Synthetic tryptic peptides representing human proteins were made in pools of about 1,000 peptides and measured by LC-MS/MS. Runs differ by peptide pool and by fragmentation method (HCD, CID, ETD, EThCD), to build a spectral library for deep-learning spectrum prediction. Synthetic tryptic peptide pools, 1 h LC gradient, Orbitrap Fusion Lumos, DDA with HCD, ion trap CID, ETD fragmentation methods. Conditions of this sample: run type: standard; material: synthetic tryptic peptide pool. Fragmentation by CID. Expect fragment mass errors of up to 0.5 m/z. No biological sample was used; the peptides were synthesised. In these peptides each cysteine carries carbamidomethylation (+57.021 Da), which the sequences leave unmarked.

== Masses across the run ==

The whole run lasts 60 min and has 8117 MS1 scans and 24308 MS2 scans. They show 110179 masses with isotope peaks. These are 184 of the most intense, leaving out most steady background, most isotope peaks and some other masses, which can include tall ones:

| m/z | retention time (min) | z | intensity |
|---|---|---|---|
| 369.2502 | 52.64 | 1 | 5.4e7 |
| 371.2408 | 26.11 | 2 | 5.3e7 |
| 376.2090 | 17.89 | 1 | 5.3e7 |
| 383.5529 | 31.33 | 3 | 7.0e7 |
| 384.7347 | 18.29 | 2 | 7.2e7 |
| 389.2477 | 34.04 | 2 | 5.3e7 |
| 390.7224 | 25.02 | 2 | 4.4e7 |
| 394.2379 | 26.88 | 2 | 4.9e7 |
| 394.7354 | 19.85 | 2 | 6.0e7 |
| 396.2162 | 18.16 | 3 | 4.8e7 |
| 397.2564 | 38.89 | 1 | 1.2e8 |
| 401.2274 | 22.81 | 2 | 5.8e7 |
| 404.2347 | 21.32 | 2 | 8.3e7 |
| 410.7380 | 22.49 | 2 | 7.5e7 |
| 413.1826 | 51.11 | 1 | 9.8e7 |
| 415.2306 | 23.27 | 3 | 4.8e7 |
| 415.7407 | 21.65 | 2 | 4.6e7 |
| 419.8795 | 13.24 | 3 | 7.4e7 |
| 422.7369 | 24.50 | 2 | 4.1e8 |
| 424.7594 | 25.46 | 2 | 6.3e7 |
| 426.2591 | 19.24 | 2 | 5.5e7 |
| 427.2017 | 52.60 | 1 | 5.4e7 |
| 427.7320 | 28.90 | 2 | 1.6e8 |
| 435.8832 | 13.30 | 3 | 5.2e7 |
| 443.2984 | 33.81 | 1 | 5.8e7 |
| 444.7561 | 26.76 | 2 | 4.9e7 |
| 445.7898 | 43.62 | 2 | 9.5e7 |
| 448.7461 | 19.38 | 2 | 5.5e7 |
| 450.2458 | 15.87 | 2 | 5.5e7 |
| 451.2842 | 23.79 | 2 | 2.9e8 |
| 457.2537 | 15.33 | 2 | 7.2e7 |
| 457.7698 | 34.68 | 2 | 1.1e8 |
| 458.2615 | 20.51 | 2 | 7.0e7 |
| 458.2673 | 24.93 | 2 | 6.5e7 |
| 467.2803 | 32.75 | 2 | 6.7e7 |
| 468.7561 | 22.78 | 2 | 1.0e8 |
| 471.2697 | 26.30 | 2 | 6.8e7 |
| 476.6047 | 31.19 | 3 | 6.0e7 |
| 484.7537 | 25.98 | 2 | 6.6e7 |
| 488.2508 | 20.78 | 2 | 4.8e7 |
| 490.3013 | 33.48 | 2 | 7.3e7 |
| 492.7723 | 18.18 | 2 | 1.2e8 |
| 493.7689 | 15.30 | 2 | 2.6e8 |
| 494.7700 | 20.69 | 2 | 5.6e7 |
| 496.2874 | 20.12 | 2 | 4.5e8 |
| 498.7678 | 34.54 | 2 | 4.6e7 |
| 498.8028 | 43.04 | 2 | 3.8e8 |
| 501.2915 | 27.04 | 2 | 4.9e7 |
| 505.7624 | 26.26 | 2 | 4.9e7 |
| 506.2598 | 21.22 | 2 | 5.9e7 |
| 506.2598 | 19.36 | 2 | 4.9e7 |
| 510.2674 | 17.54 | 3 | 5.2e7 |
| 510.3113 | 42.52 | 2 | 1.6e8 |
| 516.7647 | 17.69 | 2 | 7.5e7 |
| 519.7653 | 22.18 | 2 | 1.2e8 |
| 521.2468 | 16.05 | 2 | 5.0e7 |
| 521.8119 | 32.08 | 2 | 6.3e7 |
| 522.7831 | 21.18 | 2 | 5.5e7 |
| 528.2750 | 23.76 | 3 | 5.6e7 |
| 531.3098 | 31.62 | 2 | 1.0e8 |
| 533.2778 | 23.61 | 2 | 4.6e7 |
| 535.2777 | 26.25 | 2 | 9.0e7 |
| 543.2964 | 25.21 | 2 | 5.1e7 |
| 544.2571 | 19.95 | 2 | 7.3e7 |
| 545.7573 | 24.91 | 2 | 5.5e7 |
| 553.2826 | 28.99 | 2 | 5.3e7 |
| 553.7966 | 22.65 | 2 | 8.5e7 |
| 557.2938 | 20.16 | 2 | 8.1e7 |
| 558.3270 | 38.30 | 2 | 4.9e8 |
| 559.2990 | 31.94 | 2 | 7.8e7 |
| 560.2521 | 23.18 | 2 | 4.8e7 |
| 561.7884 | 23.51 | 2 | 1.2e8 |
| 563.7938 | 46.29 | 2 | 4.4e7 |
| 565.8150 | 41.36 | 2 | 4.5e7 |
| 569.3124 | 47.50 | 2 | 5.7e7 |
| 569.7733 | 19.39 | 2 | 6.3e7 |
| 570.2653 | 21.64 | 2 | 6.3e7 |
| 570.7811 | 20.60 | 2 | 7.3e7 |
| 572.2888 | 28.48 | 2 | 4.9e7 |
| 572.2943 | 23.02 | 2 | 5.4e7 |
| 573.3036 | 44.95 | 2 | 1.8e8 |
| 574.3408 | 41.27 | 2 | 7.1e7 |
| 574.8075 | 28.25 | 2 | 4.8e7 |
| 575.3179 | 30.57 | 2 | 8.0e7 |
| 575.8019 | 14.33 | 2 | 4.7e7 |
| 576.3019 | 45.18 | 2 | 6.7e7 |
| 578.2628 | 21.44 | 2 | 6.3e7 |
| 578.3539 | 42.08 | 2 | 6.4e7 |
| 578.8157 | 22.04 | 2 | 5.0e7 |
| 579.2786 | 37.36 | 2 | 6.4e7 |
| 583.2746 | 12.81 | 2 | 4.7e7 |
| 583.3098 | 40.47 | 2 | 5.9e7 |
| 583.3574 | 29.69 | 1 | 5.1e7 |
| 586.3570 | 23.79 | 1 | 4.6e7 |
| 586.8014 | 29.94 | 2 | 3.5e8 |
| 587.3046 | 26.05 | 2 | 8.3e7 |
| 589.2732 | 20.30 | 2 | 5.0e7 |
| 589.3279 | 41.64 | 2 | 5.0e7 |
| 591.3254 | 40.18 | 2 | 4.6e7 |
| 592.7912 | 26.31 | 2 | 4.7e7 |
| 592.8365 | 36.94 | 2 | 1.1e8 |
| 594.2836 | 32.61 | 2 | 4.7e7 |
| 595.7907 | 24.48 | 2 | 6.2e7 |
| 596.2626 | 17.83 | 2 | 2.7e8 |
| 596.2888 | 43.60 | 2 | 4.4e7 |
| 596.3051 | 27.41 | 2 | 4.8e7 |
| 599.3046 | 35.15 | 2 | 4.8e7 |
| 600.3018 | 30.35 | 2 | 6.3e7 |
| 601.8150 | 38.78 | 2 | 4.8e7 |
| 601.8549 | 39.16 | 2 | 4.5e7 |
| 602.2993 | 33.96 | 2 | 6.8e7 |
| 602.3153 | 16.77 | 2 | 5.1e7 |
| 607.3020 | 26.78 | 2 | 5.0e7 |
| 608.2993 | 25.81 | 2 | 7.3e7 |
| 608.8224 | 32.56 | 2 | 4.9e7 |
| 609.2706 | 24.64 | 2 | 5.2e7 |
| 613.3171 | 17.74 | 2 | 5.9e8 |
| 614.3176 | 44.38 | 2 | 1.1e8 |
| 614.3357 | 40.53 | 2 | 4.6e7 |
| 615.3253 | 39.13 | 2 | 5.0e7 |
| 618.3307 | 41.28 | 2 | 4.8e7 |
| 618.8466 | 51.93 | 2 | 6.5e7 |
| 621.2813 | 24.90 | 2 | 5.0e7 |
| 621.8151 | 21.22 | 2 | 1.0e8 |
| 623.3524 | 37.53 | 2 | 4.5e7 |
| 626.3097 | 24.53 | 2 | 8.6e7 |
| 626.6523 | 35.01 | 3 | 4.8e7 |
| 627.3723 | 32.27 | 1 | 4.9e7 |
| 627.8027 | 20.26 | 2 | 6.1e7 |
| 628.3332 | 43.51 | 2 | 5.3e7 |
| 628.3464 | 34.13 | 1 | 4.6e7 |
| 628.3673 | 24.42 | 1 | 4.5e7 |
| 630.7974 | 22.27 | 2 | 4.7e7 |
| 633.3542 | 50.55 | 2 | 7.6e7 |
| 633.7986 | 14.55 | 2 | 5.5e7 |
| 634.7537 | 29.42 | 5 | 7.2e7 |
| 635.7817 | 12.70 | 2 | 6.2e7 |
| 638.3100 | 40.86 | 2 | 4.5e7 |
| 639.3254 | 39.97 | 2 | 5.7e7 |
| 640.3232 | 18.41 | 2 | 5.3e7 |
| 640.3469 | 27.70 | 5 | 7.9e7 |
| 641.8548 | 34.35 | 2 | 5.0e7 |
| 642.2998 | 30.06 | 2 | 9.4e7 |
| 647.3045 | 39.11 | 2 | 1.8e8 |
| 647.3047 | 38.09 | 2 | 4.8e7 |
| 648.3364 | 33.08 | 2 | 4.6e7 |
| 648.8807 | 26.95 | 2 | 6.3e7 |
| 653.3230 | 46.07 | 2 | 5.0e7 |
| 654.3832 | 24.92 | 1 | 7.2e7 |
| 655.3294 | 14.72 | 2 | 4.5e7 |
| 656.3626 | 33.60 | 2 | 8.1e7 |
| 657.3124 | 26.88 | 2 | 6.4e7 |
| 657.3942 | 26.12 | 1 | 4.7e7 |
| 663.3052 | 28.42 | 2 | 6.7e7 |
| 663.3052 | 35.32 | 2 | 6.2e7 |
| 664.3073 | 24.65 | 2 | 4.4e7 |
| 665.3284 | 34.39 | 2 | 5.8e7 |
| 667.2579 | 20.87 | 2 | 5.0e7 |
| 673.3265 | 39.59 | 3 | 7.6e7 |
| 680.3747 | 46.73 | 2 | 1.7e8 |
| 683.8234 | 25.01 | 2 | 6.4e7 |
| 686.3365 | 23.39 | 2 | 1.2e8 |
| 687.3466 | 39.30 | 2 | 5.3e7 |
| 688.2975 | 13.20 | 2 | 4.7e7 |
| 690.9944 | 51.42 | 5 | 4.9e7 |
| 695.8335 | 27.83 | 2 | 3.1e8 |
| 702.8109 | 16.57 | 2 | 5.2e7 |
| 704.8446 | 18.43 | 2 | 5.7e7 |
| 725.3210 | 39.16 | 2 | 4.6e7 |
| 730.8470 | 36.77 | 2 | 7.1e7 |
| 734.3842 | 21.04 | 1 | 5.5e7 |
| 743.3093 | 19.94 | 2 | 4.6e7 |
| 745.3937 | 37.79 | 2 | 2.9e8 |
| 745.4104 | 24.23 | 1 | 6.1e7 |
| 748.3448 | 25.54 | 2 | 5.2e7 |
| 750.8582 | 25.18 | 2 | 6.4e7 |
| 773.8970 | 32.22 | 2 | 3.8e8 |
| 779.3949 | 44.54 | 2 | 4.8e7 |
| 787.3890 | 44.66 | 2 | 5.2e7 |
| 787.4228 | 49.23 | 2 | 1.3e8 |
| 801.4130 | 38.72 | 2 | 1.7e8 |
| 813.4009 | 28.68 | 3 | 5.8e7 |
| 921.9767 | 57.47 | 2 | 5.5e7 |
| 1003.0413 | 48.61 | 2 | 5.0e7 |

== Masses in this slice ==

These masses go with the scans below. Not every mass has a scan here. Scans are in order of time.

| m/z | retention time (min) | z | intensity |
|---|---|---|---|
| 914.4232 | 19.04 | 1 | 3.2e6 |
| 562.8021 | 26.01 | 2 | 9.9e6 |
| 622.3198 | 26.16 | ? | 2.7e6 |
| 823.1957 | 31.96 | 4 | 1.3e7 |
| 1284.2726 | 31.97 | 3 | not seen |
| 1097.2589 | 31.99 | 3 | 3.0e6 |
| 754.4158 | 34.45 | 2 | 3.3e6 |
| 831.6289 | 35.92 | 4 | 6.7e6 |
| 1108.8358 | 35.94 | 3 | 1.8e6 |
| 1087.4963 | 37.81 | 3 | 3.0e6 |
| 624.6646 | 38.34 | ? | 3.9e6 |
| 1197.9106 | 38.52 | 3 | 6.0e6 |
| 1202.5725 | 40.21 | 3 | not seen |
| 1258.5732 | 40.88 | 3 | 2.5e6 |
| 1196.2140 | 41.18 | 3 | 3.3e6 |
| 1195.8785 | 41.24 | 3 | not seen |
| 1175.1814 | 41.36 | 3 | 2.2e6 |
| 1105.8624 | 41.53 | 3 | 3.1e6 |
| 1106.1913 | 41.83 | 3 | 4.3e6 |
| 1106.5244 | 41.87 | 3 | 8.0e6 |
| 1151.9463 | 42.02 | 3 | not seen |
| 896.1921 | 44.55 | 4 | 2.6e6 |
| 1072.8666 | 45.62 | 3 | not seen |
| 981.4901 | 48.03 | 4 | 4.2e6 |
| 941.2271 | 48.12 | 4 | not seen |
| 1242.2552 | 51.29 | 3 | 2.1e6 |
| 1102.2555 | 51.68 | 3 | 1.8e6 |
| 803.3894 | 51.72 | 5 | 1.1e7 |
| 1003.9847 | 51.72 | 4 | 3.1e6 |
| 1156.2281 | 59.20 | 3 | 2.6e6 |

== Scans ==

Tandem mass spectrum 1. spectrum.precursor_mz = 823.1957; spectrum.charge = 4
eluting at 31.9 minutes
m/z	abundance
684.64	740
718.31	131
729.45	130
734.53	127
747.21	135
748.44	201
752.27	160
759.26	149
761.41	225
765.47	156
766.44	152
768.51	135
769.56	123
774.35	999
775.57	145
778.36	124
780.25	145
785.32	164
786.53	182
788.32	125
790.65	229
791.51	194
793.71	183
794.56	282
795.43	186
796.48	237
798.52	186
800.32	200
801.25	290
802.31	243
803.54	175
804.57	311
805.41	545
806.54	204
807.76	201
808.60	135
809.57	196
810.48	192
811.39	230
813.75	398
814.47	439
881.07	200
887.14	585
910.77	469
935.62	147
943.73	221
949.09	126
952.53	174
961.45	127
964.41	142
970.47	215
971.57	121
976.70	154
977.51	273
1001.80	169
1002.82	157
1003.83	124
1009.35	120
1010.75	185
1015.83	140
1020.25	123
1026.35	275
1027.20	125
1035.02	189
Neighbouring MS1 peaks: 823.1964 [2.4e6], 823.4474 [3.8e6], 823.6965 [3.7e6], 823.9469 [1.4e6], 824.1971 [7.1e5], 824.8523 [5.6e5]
Peptide: STATTVAPAGIPATPGPVNPPPPEVSNPSKPGRK
Confidence in the match: 0.90
Alternative assignments: nothing close
What each peak is:
684.64 y20+++
774.35 y23+++
800.32 b9+
887.14 y27+++
910.77 y28+++
949.09 y18++
970.47 y9+ or b11+

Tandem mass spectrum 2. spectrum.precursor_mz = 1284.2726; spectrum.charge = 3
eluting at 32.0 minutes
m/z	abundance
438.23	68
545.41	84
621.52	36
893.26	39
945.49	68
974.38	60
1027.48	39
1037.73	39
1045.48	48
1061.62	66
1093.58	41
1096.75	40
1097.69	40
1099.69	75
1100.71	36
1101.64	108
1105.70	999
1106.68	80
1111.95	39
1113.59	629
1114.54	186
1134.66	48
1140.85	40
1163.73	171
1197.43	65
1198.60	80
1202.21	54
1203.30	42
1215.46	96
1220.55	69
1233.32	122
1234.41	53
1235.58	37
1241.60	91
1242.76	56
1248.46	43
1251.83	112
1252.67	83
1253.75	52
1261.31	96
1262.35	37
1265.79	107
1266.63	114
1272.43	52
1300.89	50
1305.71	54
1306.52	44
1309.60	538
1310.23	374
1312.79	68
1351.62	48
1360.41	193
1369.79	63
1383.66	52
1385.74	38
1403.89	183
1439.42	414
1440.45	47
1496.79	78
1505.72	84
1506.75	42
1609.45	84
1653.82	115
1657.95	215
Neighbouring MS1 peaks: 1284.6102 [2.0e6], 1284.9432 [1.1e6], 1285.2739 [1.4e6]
Peptide: SCDSSPPQDASTPGPSSASHLCQLAAKPAPSTDSVALR
Confidence in the match: 0.90
Alternative assignments: nothing close
What each peak is:
545.41 y5+
621.52 y12++
945.49 y9+
974.38 b9+
1027.48 b10-H2O+
1045.48 b10+
1061.62 y20++
1105.70 y33+++
1113.59 y11+
1114.54 y11+ M+1
1140.85 y22++
1163.73 y35+++
1215.46 b12-H2O+
1233.32 b12+
1241.60 y12+
1242.76 y12+ M+1
1261.31 y25++
1305.71 b26++
1309.60 y26++
1312.79 y13+
1360.41 y27++
1369.79 b27++
1383.66 y14+
1403.89 y28++
1439.42 y29++
1609.45 y32++
1653.82 b33++
1657.95 y33++

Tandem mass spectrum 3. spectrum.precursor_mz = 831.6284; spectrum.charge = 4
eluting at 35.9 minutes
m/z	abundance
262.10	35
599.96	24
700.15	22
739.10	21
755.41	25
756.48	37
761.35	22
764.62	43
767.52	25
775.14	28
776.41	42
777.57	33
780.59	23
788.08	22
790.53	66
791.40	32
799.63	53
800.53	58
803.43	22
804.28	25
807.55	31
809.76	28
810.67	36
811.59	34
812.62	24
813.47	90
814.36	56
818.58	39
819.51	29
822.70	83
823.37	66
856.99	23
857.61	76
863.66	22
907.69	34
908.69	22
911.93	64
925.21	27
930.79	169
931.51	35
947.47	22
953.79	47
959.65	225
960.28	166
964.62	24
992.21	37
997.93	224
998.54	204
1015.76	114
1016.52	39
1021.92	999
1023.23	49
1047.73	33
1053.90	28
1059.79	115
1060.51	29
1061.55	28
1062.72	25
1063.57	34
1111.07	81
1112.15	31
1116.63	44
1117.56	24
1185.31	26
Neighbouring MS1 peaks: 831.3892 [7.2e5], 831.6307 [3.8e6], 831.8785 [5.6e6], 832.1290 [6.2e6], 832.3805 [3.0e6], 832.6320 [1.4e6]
Peptide: FNADSGYSIHSDSESQAETVHGLDGCASLLR
Confidence in the match: 0.99
Alternative assignments: nothing close
What each peak is:
262.10 b2+
776.41 y7+
907.69 y17++
930.79 y26+++
959.65 y27+++
997.93 y28+++
1015.76 y19++
1021.92 y29+++
1059.79 y30+++
1063.57 b20++
1116.63 y21++

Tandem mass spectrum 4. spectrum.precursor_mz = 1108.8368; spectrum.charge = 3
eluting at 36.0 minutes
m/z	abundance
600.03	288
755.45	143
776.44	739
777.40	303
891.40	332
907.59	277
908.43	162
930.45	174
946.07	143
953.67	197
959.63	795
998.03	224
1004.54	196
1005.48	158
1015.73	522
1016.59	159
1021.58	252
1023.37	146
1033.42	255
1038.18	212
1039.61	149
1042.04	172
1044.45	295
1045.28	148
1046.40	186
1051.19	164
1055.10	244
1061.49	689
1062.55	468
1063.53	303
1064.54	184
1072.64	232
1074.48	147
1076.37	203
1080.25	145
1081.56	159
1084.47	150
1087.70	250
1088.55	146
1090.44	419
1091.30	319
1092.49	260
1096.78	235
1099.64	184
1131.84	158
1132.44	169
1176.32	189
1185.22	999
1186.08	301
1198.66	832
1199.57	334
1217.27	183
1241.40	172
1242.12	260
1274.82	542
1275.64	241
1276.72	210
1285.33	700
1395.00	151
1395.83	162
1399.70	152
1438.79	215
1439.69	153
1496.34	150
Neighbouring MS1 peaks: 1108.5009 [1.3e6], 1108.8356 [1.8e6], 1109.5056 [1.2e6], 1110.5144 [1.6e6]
Peptide: FNADSGYSIHSDSESQAETVHGLDGCASLLR at M+1
Confidence in the match: 0.98
Alternative assignments: nothing close
What each peak is:
776.44 y7+
777.40 y7+ M+1
891.40 y8+
907.59 y17++
959.63 y27+++
1004.54 y9+
1005.48 y9+ M+1
1015.73 y19++
1061.49 y10+
1062.55 y10+ M+1
1074.48 b10-H2O+
1132.44 b21++
1185.22 y22++
1198.66 y11+
1199.57 y11+ M+1
1217.27 b23++
1274.82 b24++
1285.33 y24++
1438.79 y27++
1496.34 y28++

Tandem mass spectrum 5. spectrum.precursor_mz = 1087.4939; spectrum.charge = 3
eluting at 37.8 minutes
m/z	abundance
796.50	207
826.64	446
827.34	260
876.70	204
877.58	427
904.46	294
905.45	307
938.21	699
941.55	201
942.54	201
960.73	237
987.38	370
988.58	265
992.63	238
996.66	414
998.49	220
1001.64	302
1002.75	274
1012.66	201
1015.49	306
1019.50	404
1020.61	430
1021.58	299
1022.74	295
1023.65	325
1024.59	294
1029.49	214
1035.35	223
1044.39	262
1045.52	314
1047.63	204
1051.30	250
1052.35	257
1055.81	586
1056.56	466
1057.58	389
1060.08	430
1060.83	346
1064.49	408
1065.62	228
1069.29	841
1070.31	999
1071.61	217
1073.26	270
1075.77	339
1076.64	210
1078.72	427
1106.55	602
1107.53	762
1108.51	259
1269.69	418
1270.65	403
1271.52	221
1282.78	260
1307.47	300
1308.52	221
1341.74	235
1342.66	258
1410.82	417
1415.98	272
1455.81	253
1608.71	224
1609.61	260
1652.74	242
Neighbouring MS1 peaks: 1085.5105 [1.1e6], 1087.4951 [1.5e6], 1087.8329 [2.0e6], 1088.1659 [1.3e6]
Peptide: EEGN[Deamidated]PVASLGHSEAETPVDAYSN[Deamidated]GQAALMGEK
Confidence in the match: 0.40
Alternative assignments: EEGNPVASLGHSEAETPVDAYSN[Deamidated]GQ[Deamidated]AALMGEK [0.05]
The site of the modification is ambiguous.
What each peak is under the best match:
796.50 b16-H2O++
826.64 y16++
904.46 y9+
941.55 y18++
996.66 b20++
1001.64 y30+++
1019.50 y10+
1106.55 y11+
1269.69 y12+
1270.65 y12+ M+1
1307.47 b26++
1342.66 b27++
1415.98 y28++
1455.81 y14+ or b29-H2O++
1609.61 b16+

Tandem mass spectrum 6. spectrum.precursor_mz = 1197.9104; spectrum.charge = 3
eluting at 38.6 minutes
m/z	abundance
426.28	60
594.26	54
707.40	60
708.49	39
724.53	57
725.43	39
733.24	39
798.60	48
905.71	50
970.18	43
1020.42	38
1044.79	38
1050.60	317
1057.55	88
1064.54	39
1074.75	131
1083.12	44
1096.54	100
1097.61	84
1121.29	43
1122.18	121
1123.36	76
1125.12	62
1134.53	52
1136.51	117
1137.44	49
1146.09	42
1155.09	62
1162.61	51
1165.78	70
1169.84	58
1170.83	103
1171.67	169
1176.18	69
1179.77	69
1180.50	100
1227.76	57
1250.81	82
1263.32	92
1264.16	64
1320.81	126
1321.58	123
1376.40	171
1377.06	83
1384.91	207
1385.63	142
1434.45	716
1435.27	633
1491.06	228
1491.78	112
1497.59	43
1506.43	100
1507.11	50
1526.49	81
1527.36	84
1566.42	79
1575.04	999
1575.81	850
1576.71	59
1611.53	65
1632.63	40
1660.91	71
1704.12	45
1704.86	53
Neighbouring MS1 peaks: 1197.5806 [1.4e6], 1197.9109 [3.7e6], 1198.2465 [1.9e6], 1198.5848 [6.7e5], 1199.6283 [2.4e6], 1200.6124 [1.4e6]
Peptide: LASGNPAIVQDAIVESSEGEAAQQ[Deamidated]EPEHGEDTIAK
Confidence in the match: 0.45
Alternative assignments: LASGNPAIVQDAIVESSEGEAAQ[Deamidated]QEPEHGEDTIAK [0.40]
The site of the modification is ambiguous.
What each peak is under the best match:
426.28 b5-NH3+
594.26 b7-NH3+
707.40 b8-NH3+
724.53 b8+
733.24 y7+
1050.60 y30+++
1057.55 y20++
1096.54 y10+
1097.61 y10+ M+1
1122.18 y21++
1136.51 y33+++
1162.61 y22-H2O++
1171.67 y22++
1250.81 b13+
1376.40 y26-H2O++
1384.91 y26++
1434.45 y27++
1491.06 y28++
1526.49 y29++
1566.42 y30-H2O++
1575.04 y30++
1660.91 y32++

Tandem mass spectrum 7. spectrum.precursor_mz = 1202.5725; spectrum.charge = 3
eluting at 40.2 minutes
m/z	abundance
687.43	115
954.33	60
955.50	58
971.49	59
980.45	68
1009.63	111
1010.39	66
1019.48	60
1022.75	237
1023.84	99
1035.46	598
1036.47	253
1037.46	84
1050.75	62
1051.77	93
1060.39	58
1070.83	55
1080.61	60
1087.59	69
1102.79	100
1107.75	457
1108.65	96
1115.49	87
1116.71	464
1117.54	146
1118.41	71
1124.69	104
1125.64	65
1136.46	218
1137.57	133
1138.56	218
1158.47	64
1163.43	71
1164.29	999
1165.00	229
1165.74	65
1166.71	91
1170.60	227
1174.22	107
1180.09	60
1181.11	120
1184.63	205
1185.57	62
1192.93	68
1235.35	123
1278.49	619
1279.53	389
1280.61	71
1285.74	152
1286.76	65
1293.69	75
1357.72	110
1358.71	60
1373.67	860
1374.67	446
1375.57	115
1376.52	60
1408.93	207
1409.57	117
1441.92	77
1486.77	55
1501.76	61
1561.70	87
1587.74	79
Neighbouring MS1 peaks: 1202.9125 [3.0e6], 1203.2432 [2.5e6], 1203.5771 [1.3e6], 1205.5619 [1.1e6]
Peptide: HQQEQEAEGVAAPADPEMVTLPLQPSSTM[Oxidation]GQVGR at M+1
Confidence in the match: 0.90
Alternative assignments: nothing close
What each peak is:
687.43 y13++
980.45 b8+
1009.63 b19++
1019.48 b9-H2O+
1022.75 y19++
1035.46 y10+
1036.47 y10+ M+1
1107.75 b21-H2O++
1115.49 y21++
1116.71 b21++
1136.46 b10+
1137.57 b10+ M+1
1163.43 y11+
1164.29 y22++
1165.00 b22++
1235.35 y24++
1278.49 b12+
1279.53 b12+ M+1
1285.74 b24++
1373.67 y13+
1374.67 y13+ M+1
1486.77 y14+
1561.70 b15+
1587.74 y15+

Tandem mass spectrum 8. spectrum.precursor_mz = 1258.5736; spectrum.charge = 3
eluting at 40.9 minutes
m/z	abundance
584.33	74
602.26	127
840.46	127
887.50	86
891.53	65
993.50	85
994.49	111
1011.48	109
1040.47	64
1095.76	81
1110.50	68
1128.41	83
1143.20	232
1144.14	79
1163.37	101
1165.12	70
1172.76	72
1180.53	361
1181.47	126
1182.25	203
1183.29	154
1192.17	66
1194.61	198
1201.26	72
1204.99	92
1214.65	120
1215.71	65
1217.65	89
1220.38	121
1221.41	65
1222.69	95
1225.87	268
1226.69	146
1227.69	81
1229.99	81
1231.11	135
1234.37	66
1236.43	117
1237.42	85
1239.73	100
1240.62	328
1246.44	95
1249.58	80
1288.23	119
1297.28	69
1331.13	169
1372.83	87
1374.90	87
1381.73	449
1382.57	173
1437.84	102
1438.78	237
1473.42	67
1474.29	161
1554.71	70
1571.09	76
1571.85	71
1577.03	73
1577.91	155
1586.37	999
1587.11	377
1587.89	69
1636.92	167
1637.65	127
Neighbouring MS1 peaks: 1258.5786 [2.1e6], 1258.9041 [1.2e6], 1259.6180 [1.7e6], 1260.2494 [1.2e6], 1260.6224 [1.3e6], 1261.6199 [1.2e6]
Peptide: DLGSQTPQALTFNDGMSEVKDEQTPGWTTAASDM[Oxidation]K at M+1
Confidence in the match: 0.90
Alternative assignments: nothing close
What each peak is:
584.33 b6-H2O+
602.26 b6+
840.46 y8+
891.53 y16++
993.50 b10-H2O+
994.49 b10-NH3+
1011.48 b10+
1143.20 y21++
1163.37 y32+++ or y11-NH3+
1180.53 y11+
1181.47 y11+ M+1
1246.44 b23++
1288.23 b24-H2O++
1297.28 b24++
1331.13 y24++
1372.83 y25-H2O++
1381.73 y25++
1586.37 y29++
1636.92 y30++

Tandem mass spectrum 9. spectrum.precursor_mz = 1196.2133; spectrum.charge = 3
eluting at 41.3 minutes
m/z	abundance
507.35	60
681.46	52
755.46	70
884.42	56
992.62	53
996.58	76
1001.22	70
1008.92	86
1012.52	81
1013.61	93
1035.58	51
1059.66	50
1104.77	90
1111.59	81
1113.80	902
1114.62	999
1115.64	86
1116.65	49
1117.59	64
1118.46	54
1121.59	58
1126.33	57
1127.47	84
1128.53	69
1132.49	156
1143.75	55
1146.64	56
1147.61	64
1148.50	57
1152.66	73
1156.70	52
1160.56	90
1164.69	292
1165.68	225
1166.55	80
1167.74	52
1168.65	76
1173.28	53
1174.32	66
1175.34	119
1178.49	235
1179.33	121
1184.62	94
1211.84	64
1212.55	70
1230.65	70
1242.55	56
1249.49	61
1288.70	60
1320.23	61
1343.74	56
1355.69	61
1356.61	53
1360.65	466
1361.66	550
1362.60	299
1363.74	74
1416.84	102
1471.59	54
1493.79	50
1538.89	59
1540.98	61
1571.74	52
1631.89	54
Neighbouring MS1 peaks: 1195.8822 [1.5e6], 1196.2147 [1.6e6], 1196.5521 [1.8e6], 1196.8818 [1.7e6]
Peptide: SQGPVHITAGSEPVPIGEDEDDDLDQ[Deamidated]ETFSICK
Confidence in the match: 0.55
Alternative assignments: SQGPVHITAGSEPVPIGEDEDDDLDQETFSICK at M+1 [0.10]; SQ[Deamidated]GPVHITAGSEPVPIGEDEDDDLDQETFSICK [0.05]
What each peak is under the best match:
755.46 y6+
884.42 y7+
996.58 y8-NH3+
1001.22 b20++
1008.92 y17++
1013.61 y8+
1035.58 b11+
1111.59 y9-NH3+
1113.80 y19++
1146.64 b12-H2O+
1147.61 b12-NH3+
1148.50 b12-NH3+ M+1
1164.69 b12+
1165.68 b12+ M+1
1320.23 y23++
1360.65 b14+
1416.84 b27++
1471.59 y12+
1540.98 b29++

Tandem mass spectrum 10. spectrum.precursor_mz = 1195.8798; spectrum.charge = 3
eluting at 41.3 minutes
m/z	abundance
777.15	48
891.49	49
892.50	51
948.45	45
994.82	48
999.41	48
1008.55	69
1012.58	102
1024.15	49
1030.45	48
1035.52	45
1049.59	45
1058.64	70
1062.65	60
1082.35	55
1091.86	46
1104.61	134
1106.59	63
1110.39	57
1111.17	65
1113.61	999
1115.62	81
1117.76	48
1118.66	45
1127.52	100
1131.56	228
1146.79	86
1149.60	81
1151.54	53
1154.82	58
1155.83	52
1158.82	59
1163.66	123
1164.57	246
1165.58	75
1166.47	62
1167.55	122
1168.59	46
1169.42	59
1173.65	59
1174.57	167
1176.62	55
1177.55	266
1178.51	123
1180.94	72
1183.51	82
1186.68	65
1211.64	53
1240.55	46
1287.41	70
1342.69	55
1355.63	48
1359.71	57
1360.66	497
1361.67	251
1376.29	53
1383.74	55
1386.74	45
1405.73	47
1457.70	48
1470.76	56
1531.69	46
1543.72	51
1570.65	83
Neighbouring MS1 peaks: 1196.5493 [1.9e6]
Peptide: SQGPVHITAGSEPVPIGEDEDDDLDQETFSICK
Confidence in the match: 0.90
Alternative assignments: nothing close
What each peak is:
891.49 b9+
948.45 b10+
1008.55 y17++
1012.58 y8+
1035.52 b11+
1058.64 b21++
1104.61 y19-H2O++
1113.61 y19++
1127.52 y9+
1164.57 b12+
1165.58 b12+ M+1
1173.65 b23++
1211.64 y21++
1240.55 y10+
1355.63 y11+
1360.66 b14+
1361.67 b14+ M+1
1383.74 y25++
1457.70 b15+
1470.76 y12+

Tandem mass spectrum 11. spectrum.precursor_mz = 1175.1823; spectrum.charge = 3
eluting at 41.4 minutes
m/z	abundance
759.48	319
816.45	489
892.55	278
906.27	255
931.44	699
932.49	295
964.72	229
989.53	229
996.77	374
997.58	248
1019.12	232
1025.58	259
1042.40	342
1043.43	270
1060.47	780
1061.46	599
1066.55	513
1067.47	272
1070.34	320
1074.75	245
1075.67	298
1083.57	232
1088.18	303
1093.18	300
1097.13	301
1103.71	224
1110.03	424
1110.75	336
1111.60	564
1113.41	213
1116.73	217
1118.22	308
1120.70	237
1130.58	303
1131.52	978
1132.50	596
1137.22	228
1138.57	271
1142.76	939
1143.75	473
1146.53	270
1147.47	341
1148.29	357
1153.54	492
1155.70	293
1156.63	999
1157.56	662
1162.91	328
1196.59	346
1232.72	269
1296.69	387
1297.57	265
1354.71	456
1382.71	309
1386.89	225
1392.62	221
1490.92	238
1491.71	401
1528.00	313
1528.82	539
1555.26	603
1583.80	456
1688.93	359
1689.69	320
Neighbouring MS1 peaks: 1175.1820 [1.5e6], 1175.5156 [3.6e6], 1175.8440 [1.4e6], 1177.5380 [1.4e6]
Peptide: GVGASEGGEEEEEEEETEEVAEAAGGSGRARWAR at M+3
Confidence in the match: 0.60
Alternative assignments: ETSASSSQPQDNSQVHRETEDVDYGETDFHK [0.15]
More than one peptide fits the precursor and some of the fragments.
What each peak is under the best match:
1066.55 y20++
1113.41 b12-H2O+
1131.52 b12+ or y21++
1153.54 b22++

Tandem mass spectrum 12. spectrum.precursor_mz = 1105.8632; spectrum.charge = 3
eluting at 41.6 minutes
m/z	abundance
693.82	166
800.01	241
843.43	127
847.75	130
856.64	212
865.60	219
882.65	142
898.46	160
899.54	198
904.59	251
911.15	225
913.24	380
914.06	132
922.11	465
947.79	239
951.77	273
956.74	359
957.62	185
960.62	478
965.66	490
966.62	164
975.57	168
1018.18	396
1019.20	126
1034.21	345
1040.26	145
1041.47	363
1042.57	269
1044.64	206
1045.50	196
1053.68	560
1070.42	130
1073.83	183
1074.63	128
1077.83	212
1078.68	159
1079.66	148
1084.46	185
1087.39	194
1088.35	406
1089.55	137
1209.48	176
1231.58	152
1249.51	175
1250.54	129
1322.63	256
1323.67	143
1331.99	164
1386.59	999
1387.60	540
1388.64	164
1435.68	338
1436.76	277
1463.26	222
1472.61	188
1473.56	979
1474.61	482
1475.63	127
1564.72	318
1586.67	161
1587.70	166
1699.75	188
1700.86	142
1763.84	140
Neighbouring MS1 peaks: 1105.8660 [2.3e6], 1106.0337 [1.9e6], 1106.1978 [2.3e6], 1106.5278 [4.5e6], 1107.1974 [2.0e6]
Peptide: SVGGSEHPPQWSPNGVLLSPEDEEELTAPEK
Confidence in the match: 0.90
Alternative assignments: nothing close
What each peak is:
693.82 y12++
800.01 b16-H2O++
856.64 b17-H2O++
865.60 b17++
898.46 y8-H2O+
913.24 b18-H2O++
922.11 b18++
956.74 b19-H2O++
965.66 b19++
1034.21 y19++
1077.83 y20++
1231.58 b12-H2O+
1249.51 b12+
1250.54 b12+ M+1
1331.99 y24++
1386.59 y12+
1387.60 y12+ M+1
1463.26 b28-H2O++
1472.61 b28++
1473.56 y13+
1474.61 y13+ M+1
1586.67 y14+
1587.70 y14+ M+1
1699.75 y15+
1700.86 y15+ M+1

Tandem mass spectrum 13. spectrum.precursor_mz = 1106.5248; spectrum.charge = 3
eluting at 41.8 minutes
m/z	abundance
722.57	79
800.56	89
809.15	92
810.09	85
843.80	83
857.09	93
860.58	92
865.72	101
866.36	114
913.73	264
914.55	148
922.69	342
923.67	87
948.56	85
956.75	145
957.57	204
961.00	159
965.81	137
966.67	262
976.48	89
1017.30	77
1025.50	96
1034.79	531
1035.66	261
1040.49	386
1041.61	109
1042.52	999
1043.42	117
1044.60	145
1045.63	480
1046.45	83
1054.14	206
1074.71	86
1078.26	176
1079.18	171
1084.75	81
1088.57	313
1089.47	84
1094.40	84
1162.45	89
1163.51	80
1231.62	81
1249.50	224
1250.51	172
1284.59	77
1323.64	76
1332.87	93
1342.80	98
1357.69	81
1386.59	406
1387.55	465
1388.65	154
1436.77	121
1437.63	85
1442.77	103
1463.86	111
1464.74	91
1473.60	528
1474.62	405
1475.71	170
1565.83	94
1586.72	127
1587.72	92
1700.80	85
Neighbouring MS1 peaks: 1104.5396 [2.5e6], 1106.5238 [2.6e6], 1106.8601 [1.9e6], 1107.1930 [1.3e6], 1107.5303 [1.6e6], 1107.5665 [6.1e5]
Peptide: SVGGSEHPPQWSPN[Deamidated]GVLLSPEDEEELTAPEK at M+1
Confidence in the match: 0.85
Alternative assignments: nothing close
What each peak is:
800.56 b16-H2O++
857.09 b17-H2O++
866.36 b17++
922.69 b18++
965.81 b19++
976.48 b10+
1025.50 y28+++ or y19-H2O++
1034.79 y19++
1045.63 y9+
1046.45 y9+ M+1
1078.26 y20++
1162.45 b11+
1163.51 b11+ M+1
1249.50 b12+
1250.51 b12+ M+1
1386.59 y12+
1463.86 b28-H2O++
1473.60 y13+
1474.62 y13+ M+1
1565.83 y29++
1586.72 y14+
1587.72 y14+ M+1

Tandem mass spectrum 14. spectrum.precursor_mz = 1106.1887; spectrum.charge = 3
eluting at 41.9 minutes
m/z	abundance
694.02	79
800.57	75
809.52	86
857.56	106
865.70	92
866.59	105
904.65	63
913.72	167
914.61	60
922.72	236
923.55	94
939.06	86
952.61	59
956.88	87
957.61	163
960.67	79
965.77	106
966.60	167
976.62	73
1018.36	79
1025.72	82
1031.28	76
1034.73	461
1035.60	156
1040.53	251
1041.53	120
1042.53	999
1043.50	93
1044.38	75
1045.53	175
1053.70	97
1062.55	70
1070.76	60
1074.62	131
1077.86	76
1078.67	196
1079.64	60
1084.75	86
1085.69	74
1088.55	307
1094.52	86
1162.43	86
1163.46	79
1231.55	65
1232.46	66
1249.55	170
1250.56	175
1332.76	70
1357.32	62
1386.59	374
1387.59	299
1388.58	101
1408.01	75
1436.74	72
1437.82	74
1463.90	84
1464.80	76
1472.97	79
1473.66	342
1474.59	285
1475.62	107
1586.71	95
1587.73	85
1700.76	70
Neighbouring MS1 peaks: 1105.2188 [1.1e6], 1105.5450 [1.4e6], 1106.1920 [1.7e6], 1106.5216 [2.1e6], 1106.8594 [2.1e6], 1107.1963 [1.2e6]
Relative to scan 12, the neutral mass is about 0.98 Da heavier. Shared peaks include scan 12's b12+, b19++, b28++, y12+, y12++, y13+ and y14+.
Peptide: SVGGSEHPPQWSPN[Deamidated]GVLLSPEDEEELTAPEK
Confidence in the match: 0.80
Alternative assignments: nothing close
What each peak is:
694.02 y12++
800.57 b16-H2O++
809.52 b16++
913.72 b18-H2O++
922.72 b18++
965.77 b19++
976.62 b10+
1034.73 y19++
1045.53 y9+
1162.43 b11+
1163.46 b11+ M+1
1231.55 b12-H2O+
1232.46 b12-NH3+
1249.55 b12+
1386.59 y12+
1387.59 y12+ M+1
1463.90 b28-H2O++
1472.97 b28++
1473.66 y13+
1474.59 y13+ M+1
1586.71 y14+
1587.73 y14+ M+1

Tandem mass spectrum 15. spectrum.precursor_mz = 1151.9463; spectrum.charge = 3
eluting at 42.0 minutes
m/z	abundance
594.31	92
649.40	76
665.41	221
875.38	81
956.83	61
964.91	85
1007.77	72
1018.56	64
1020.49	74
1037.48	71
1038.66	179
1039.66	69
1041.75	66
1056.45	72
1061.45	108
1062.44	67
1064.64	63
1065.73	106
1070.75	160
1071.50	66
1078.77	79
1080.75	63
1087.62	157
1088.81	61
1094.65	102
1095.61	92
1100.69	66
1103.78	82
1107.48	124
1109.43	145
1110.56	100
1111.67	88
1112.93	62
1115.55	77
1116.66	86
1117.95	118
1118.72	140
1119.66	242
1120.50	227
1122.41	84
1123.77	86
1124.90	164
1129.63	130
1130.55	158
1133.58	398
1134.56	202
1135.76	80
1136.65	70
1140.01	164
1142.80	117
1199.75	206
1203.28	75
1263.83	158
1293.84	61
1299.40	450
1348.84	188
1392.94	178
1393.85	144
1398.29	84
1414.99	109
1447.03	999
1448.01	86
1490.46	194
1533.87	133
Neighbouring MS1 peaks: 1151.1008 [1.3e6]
Peptide: GGATTSSPVVAQVPAAFYM[Oxidation]QSVHLPGKPQTLAVK
Confidence in the match: 0.90
Alternative assignments: nothing close
What each peak is:
1020.49 y10-H2O+
1038.66 y10+
1039.66 y10+ M+1
1056.45 b12+
1199.75 y22++ or b24-H2O++
1263.83 y23++
1299.40 y24++
1348.84 y25++
1398.29 y26++ or b28++
1447.03 y27++
1490.46 y28++
1533.87 y29++

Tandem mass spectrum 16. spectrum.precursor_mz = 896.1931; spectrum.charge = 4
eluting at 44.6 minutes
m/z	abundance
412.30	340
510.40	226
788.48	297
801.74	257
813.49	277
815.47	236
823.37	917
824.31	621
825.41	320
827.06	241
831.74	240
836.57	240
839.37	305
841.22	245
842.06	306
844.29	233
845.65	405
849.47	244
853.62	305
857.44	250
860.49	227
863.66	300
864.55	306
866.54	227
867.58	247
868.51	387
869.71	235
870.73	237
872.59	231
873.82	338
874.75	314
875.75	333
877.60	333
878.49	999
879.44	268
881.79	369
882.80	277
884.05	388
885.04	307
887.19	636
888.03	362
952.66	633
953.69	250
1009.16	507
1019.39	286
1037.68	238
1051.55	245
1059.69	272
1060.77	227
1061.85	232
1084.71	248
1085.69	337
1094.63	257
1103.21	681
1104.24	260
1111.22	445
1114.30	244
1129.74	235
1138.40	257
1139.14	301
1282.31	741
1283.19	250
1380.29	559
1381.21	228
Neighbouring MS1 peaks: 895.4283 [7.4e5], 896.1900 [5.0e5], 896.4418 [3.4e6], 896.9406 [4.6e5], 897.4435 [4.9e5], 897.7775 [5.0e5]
Peptide: NHEGGLSTSEFFASTLTLDNLGRDPVPANQTHR
Confidence in the match: 0.90
Alternative assignments: nothing close
What each peak is:
412.30 y7++
510.40 y9++
823.37 y7+
824.31 y7+ M+1
845.65 y15++
952.66 y17++
1009.16 y18++
1019.39 y9+
1059.69 y19++
1103.21 y20++
1111.22 y31+++
1129.74 y21-H2O++
1138.40 y21++ or b22-NH3++
1282.31 b24++
1380.29 b26++

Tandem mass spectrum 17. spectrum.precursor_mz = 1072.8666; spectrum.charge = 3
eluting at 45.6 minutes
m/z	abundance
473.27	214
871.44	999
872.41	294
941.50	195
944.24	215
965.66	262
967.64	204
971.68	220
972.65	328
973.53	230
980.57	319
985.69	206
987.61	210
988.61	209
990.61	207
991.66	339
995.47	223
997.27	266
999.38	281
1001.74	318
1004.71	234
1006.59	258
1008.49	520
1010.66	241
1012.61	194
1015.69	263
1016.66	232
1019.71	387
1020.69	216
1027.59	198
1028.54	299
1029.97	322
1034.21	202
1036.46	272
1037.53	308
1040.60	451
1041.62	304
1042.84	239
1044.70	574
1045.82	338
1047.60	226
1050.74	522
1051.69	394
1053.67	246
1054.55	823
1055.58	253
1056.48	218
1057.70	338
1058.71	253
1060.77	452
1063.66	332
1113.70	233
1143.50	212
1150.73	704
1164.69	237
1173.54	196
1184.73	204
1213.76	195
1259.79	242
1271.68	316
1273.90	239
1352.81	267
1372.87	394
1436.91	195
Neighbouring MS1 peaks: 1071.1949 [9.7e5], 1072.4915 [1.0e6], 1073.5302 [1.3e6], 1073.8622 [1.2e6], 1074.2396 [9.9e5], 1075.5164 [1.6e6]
Peptide: ILPPLEGPPAQASPSSTMLGEGSQPDWPGGSR
Confidence in the match: 0.90
Alternative assignments: nothing close
What each peak is:
473.27 y5+
871.44 y8+
872.41 y8+ M+1
967.64 b10-H2O+
985.69 b10+
999.38 y9+
1028.54 b21-H2O++
1037.53 b21++
1113.70 b11+
1143.50 y11+
1164.69 b24-H2O++
1173.54 b24++
1184.73 b12+
1271.68 b13+
1372.87 b27++

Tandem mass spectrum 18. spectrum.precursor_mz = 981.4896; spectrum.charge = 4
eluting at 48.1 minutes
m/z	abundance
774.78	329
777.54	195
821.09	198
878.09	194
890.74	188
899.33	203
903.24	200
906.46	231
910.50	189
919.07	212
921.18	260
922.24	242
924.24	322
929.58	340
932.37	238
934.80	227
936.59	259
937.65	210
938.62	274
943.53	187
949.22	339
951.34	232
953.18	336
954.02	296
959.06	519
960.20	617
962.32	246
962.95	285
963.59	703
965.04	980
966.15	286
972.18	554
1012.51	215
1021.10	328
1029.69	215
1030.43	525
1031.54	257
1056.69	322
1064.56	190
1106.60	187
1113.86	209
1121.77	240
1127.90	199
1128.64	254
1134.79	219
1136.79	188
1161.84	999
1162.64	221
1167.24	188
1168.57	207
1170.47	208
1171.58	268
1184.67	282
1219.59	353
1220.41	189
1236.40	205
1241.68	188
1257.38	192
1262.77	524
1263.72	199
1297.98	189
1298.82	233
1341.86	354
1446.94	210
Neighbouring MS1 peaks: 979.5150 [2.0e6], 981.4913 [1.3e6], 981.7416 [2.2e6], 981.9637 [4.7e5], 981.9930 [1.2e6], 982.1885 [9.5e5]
Peptide: APDEQGSMLTPLSASDPLAVTSLSSSSAHPFISNLHTR at M+1
Confidence in the match: 0.60
Alternative assignments: APDEQGSMLTPLSASDPLAVTSLSSSSAHPFISN[Deamidated]LHTR [0.15]
The extra dalton could be deamidation or an isotope peak.
What each peak is under the best match:
774.78 y22+++
821.09 y15++
921.18 y17++
929.58 b9+
965.04 y28+++
1021.10 y19++
1030.43 b10+
1031.54 b10+ M+1
1056.69 y20++
1161.84 y22++
1219.59 y23++ or b25-H2O++
1262.77 y24++
1341.86 y26++
1446.94 y28++

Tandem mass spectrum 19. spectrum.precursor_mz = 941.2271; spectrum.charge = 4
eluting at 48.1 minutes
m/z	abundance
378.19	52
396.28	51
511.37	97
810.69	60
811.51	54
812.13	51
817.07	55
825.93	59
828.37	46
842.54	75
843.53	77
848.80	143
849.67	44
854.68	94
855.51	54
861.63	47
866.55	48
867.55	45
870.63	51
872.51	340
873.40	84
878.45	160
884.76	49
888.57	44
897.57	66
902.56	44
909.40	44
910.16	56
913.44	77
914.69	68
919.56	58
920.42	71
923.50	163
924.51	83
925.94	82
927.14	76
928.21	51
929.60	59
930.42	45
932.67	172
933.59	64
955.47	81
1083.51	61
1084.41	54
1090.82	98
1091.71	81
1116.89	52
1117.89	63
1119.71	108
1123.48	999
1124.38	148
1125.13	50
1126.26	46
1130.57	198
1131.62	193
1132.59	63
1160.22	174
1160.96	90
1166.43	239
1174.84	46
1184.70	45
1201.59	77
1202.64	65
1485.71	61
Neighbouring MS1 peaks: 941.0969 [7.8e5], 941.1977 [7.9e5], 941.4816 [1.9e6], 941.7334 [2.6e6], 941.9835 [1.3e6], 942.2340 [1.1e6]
Peptide: EHEPPGALTELDLSHNQLSELHLAPGLASCLGSLR
Confidence in the match: 0.40
Alternative assignments: nothing close
What each peak is:
378.19 b3-H2O+
396.28 b3+
854.68 b23+++
872.51 b24-H2O+++ or b24-NH3+++
878.45 b24+++
925.94 b17-H2O++
932.67 b9+
933.59 b9+ M+1
1090.82 y31+++ or b20-H2O++
1130.57 y11+
1201.59 y12+
1202.64 y12+ M+1
1485.71 b28++

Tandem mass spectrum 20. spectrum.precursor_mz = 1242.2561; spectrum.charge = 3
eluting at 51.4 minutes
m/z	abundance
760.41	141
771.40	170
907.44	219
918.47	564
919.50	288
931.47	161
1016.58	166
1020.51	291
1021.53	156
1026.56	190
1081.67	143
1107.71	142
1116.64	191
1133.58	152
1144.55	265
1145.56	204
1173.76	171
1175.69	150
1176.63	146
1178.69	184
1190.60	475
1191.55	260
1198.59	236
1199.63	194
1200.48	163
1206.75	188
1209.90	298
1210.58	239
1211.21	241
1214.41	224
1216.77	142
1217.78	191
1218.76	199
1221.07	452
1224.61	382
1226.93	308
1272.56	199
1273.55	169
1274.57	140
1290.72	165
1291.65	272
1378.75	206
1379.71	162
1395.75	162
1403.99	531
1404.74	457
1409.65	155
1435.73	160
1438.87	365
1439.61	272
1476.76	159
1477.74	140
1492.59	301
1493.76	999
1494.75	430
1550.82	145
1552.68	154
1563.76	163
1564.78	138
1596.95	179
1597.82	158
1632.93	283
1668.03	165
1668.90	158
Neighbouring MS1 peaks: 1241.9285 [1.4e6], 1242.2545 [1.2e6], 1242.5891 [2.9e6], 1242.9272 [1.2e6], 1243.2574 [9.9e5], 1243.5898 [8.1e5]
Peptide: KPAVDEMFPEGAGPYVDLDEAGGSTGLLM[Oxidation]DLAANEK at M+1
Confidence in the match: 0.45
Alternative assignments: nothing close
What each peak is:
760.41 y7+
771.40 b7+
907.44 y8+
918.47 b8+
919.50 b8+ M+1
1016.58 b19++
1020.51 y9+
1021.53 y9+ M+1
1107.71 b21-H2O++
1133.58 y10+
1144.55 b10+
1145.56 b10+ M+1
1173.76 b23++
1190.60 y11+
1191.55 y11+ M+1
1226.93 y24++
1272.56 b12+
1273.55 b12+ M+1
1290.72 y26++
1291.65 y12+
1378.75 y13+
1379.71 y13+ M+1
1403.99 y28++
1409.65 b14-NH3+ or b28++
1435.73 y14+
1492.59 y15+
1563.76 y16+
1564.78 y16+ M+1
1596.95 b31++
1668.03 b33++

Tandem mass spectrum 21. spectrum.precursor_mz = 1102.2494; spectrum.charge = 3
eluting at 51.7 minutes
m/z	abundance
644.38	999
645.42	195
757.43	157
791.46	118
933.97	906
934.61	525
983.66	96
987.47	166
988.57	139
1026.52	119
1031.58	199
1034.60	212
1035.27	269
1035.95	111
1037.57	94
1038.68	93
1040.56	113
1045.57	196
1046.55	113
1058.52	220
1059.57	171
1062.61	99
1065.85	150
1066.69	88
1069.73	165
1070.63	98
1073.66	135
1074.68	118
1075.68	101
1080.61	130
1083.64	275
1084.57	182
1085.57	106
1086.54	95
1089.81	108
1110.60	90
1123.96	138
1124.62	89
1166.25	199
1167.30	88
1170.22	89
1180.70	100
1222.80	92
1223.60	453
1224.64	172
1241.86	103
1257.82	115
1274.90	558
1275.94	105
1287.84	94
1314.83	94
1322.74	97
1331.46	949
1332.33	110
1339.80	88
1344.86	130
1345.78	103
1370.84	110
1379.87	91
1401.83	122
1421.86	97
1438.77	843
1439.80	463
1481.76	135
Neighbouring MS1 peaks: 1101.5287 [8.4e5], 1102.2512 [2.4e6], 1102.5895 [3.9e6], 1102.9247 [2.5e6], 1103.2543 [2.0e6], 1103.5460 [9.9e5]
Peptide: EEPPLPQPVAPALVPPAGGDSTVSQLIPGSEVR
Confidence in the match: 0.90
Alternative assignments: nothing close
What each peak is:
644.38 y6+
645.42 y6+ M+1
757.43 y7+
791.46 b7+
933.97 y19++
983.66 y20++
987.47 b9+
1058.52 b10+
1059.57 b10+ M+1
1085.57 y10+
1110.60 b23++
1257.82 y26++
1274.90 b26++
1331.46 b27++
1339.80 b13+
1379.87 b28++
1438.77 b14+
1439.80 b14+ M+1

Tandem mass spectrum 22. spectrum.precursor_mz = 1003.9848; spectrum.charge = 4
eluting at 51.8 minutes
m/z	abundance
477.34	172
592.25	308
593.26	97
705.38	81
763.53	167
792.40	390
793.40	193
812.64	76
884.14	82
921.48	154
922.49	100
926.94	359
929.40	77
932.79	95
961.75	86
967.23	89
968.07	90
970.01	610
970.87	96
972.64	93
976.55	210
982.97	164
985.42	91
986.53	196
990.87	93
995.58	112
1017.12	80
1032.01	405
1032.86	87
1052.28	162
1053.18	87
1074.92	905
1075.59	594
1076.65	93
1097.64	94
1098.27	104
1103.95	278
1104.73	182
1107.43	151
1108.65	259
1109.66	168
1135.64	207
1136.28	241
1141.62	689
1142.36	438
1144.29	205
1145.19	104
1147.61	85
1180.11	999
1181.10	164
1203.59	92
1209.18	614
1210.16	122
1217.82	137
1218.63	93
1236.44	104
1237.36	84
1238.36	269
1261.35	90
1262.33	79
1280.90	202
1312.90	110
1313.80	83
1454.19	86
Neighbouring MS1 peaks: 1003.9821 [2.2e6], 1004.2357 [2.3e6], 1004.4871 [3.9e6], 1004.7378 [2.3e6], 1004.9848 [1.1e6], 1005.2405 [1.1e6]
Peptide: AHKYVGLQYHGSVTFEDVAIAFSQQEWESLDSSQR
Confidence in the match: 0.99
Alternative assignments: nothing close
What each peak is:
477.34 y4+
592.25 y5+
593.26 y5+ M+1
705.38 y6+
792.40 y7+
793.40 y7+ M+1
884.14 b24+++
921.48 y8+
922.49 y8+ M+1
926.94 b25+++
967.23 b17++
985.42 y26+++
1052.28 b19++
1074.92 b28+++
1107.43 y9+
1108.65 b20++
1141.62 b30+++
1144.29 b21++
1217.82 b22++
1236.44 y10+ or y21++
1261.35 b23++
1454.19 b26++

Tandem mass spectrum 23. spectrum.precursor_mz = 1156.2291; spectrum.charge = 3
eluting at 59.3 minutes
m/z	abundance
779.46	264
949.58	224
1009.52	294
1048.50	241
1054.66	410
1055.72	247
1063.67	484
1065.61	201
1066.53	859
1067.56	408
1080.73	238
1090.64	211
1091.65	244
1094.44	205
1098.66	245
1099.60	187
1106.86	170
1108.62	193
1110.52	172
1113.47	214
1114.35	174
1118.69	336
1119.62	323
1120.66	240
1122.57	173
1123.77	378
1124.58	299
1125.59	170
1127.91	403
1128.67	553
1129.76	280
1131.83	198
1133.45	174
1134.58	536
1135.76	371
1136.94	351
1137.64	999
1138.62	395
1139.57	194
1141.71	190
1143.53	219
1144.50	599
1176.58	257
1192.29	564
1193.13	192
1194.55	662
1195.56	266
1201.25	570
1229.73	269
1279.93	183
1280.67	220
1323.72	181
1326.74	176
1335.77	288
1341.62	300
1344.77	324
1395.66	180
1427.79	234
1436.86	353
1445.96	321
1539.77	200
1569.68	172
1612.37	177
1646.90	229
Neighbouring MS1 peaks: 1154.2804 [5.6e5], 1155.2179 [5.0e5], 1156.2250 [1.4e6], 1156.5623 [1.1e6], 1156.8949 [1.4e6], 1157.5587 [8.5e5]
Peptide: HNQPSEFTIESLENTAVDLFGAGTETTSTTLR
Confidence in the match: 0.90
Alternative assignments: nothing close
What each peak is:
779.46 y7+
949.58 b17++
1009.52 y9+
1048.50 y10-H2O+
1054.66 b19-H2O++ or b9+
1063.67 b19++
1066.53 y10+
1067.56 y10+ M+1
1137.64 y11+
1138.62 y11+ M+1
1176.58 y12-H2O+
1194.55 y12+
1195.56 y12+ M+1
1201.25 b22++
1229.73 b23++
1335.77 b25-H2O++
1341.62 y13+
1344.77 b25++
1445.96 b27++
1539.77 b29++
1569.68 y15+
1646.90 b31++

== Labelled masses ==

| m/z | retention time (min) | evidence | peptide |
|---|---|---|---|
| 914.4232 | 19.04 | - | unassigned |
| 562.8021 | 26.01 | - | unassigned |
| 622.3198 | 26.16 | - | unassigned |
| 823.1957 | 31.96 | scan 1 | STATTVAPAGIPATPGPVNPPPPEVSNPSKPGRK |
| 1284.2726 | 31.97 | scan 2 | SCDSSPPQDASTPGPSSASHLCQLAAKPAPSTDSVALR |
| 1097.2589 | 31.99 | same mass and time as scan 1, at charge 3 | STATTVAPAGIPATPGPVNPPPPEVSNPSKPGRK |
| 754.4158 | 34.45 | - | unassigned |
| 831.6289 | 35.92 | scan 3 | FNADSGYSIHSDSESQAETVHGLDGCASLLR |
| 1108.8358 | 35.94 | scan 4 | FNADSGYSIHSDSESQAETVHGLDGCASLLR at M+1 |
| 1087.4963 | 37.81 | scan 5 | EEGN[Deamidated]PVASLGHSEAETPVDAYSN[Deamidated]GQAALMGEK (only a guess) |
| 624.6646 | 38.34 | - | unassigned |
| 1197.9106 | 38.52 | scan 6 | LASGNPAIVQDAIVESSEGEAAQQ[Deamidated]EPEHGEDTIAK (site uncertain) |
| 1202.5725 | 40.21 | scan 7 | HQQEQEAEGVAAPADPEMVTLPLQPSSTM[Oxidation]GQVGR at M+1 |
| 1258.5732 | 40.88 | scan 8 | DLGSQTPQALTFNDGMSEVKDEQTPGWTTAASDM[Oxidation]K at M+1 |
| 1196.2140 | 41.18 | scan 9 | SQGPVHITAGSEPVPIGEDEDDDLDQ[Deamidated]ETFSICK (uncertain) |
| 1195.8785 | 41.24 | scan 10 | SQGPVHITAGSEPVPIGEDEDDDLDQETFSICK |
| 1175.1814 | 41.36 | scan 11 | GVGASEGGEEEEEEEETEEVAEAAGGSGRARWAR at M+3 (uncertain) |
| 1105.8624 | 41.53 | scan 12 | SVGGSEHPPQWSPNGVLLSPEDEEELTAPEK |
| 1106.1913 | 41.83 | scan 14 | SVGGSEHPPQWSPN[Deamidated]GVLLSPEDEEELTAPEK (uncertain) |
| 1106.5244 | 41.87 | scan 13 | SVGGSEHPPQWSPN[Deamidated]GVLLSPEDEEELTAPEK at M+1 |
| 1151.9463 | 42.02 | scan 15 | GGATTSSPVVAQVPAAFYM[Oxidation]QSVHLPGKPQTLAVK |
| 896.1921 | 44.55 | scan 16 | NHEGGLSTSEFFASTLTLDNLGRDPVPANQTHR |
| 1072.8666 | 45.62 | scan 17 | ILPPLEGPPAQASPSSTMLGEGSQPDWPGGSR |
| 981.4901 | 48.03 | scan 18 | APDEQGSMLTPLSASDPLAVTSLSSSSAHPFISNLHTR at M+1 (uncertain) |
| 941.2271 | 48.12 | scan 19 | EHEPPGALTELDLSHNQLSELHLAPGLASCLGSLR (only a guess) |
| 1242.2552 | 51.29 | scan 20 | KPAVDEMFPEGAGPYVDLDEAGGSTGLLM[Oxidation]DLAANEK at M+1 (only a guess) |
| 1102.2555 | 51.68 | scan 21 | EEPPLPQPVAPALVPPAGGDSTVSQLIPGSEVR |
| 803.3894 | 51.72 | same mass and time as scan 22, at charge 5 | AHKYVGLQYHGSVTFEDVAIAFSQQEWESLDSSQR |
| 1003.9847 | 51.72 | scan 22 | AHKYVGLQYHGSVTFEDVAIAFSQQEWESLDSSQR |
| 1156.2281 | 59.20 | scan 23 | HNQPSEFTIESLENTAVDLFGAGTETTSTTLR |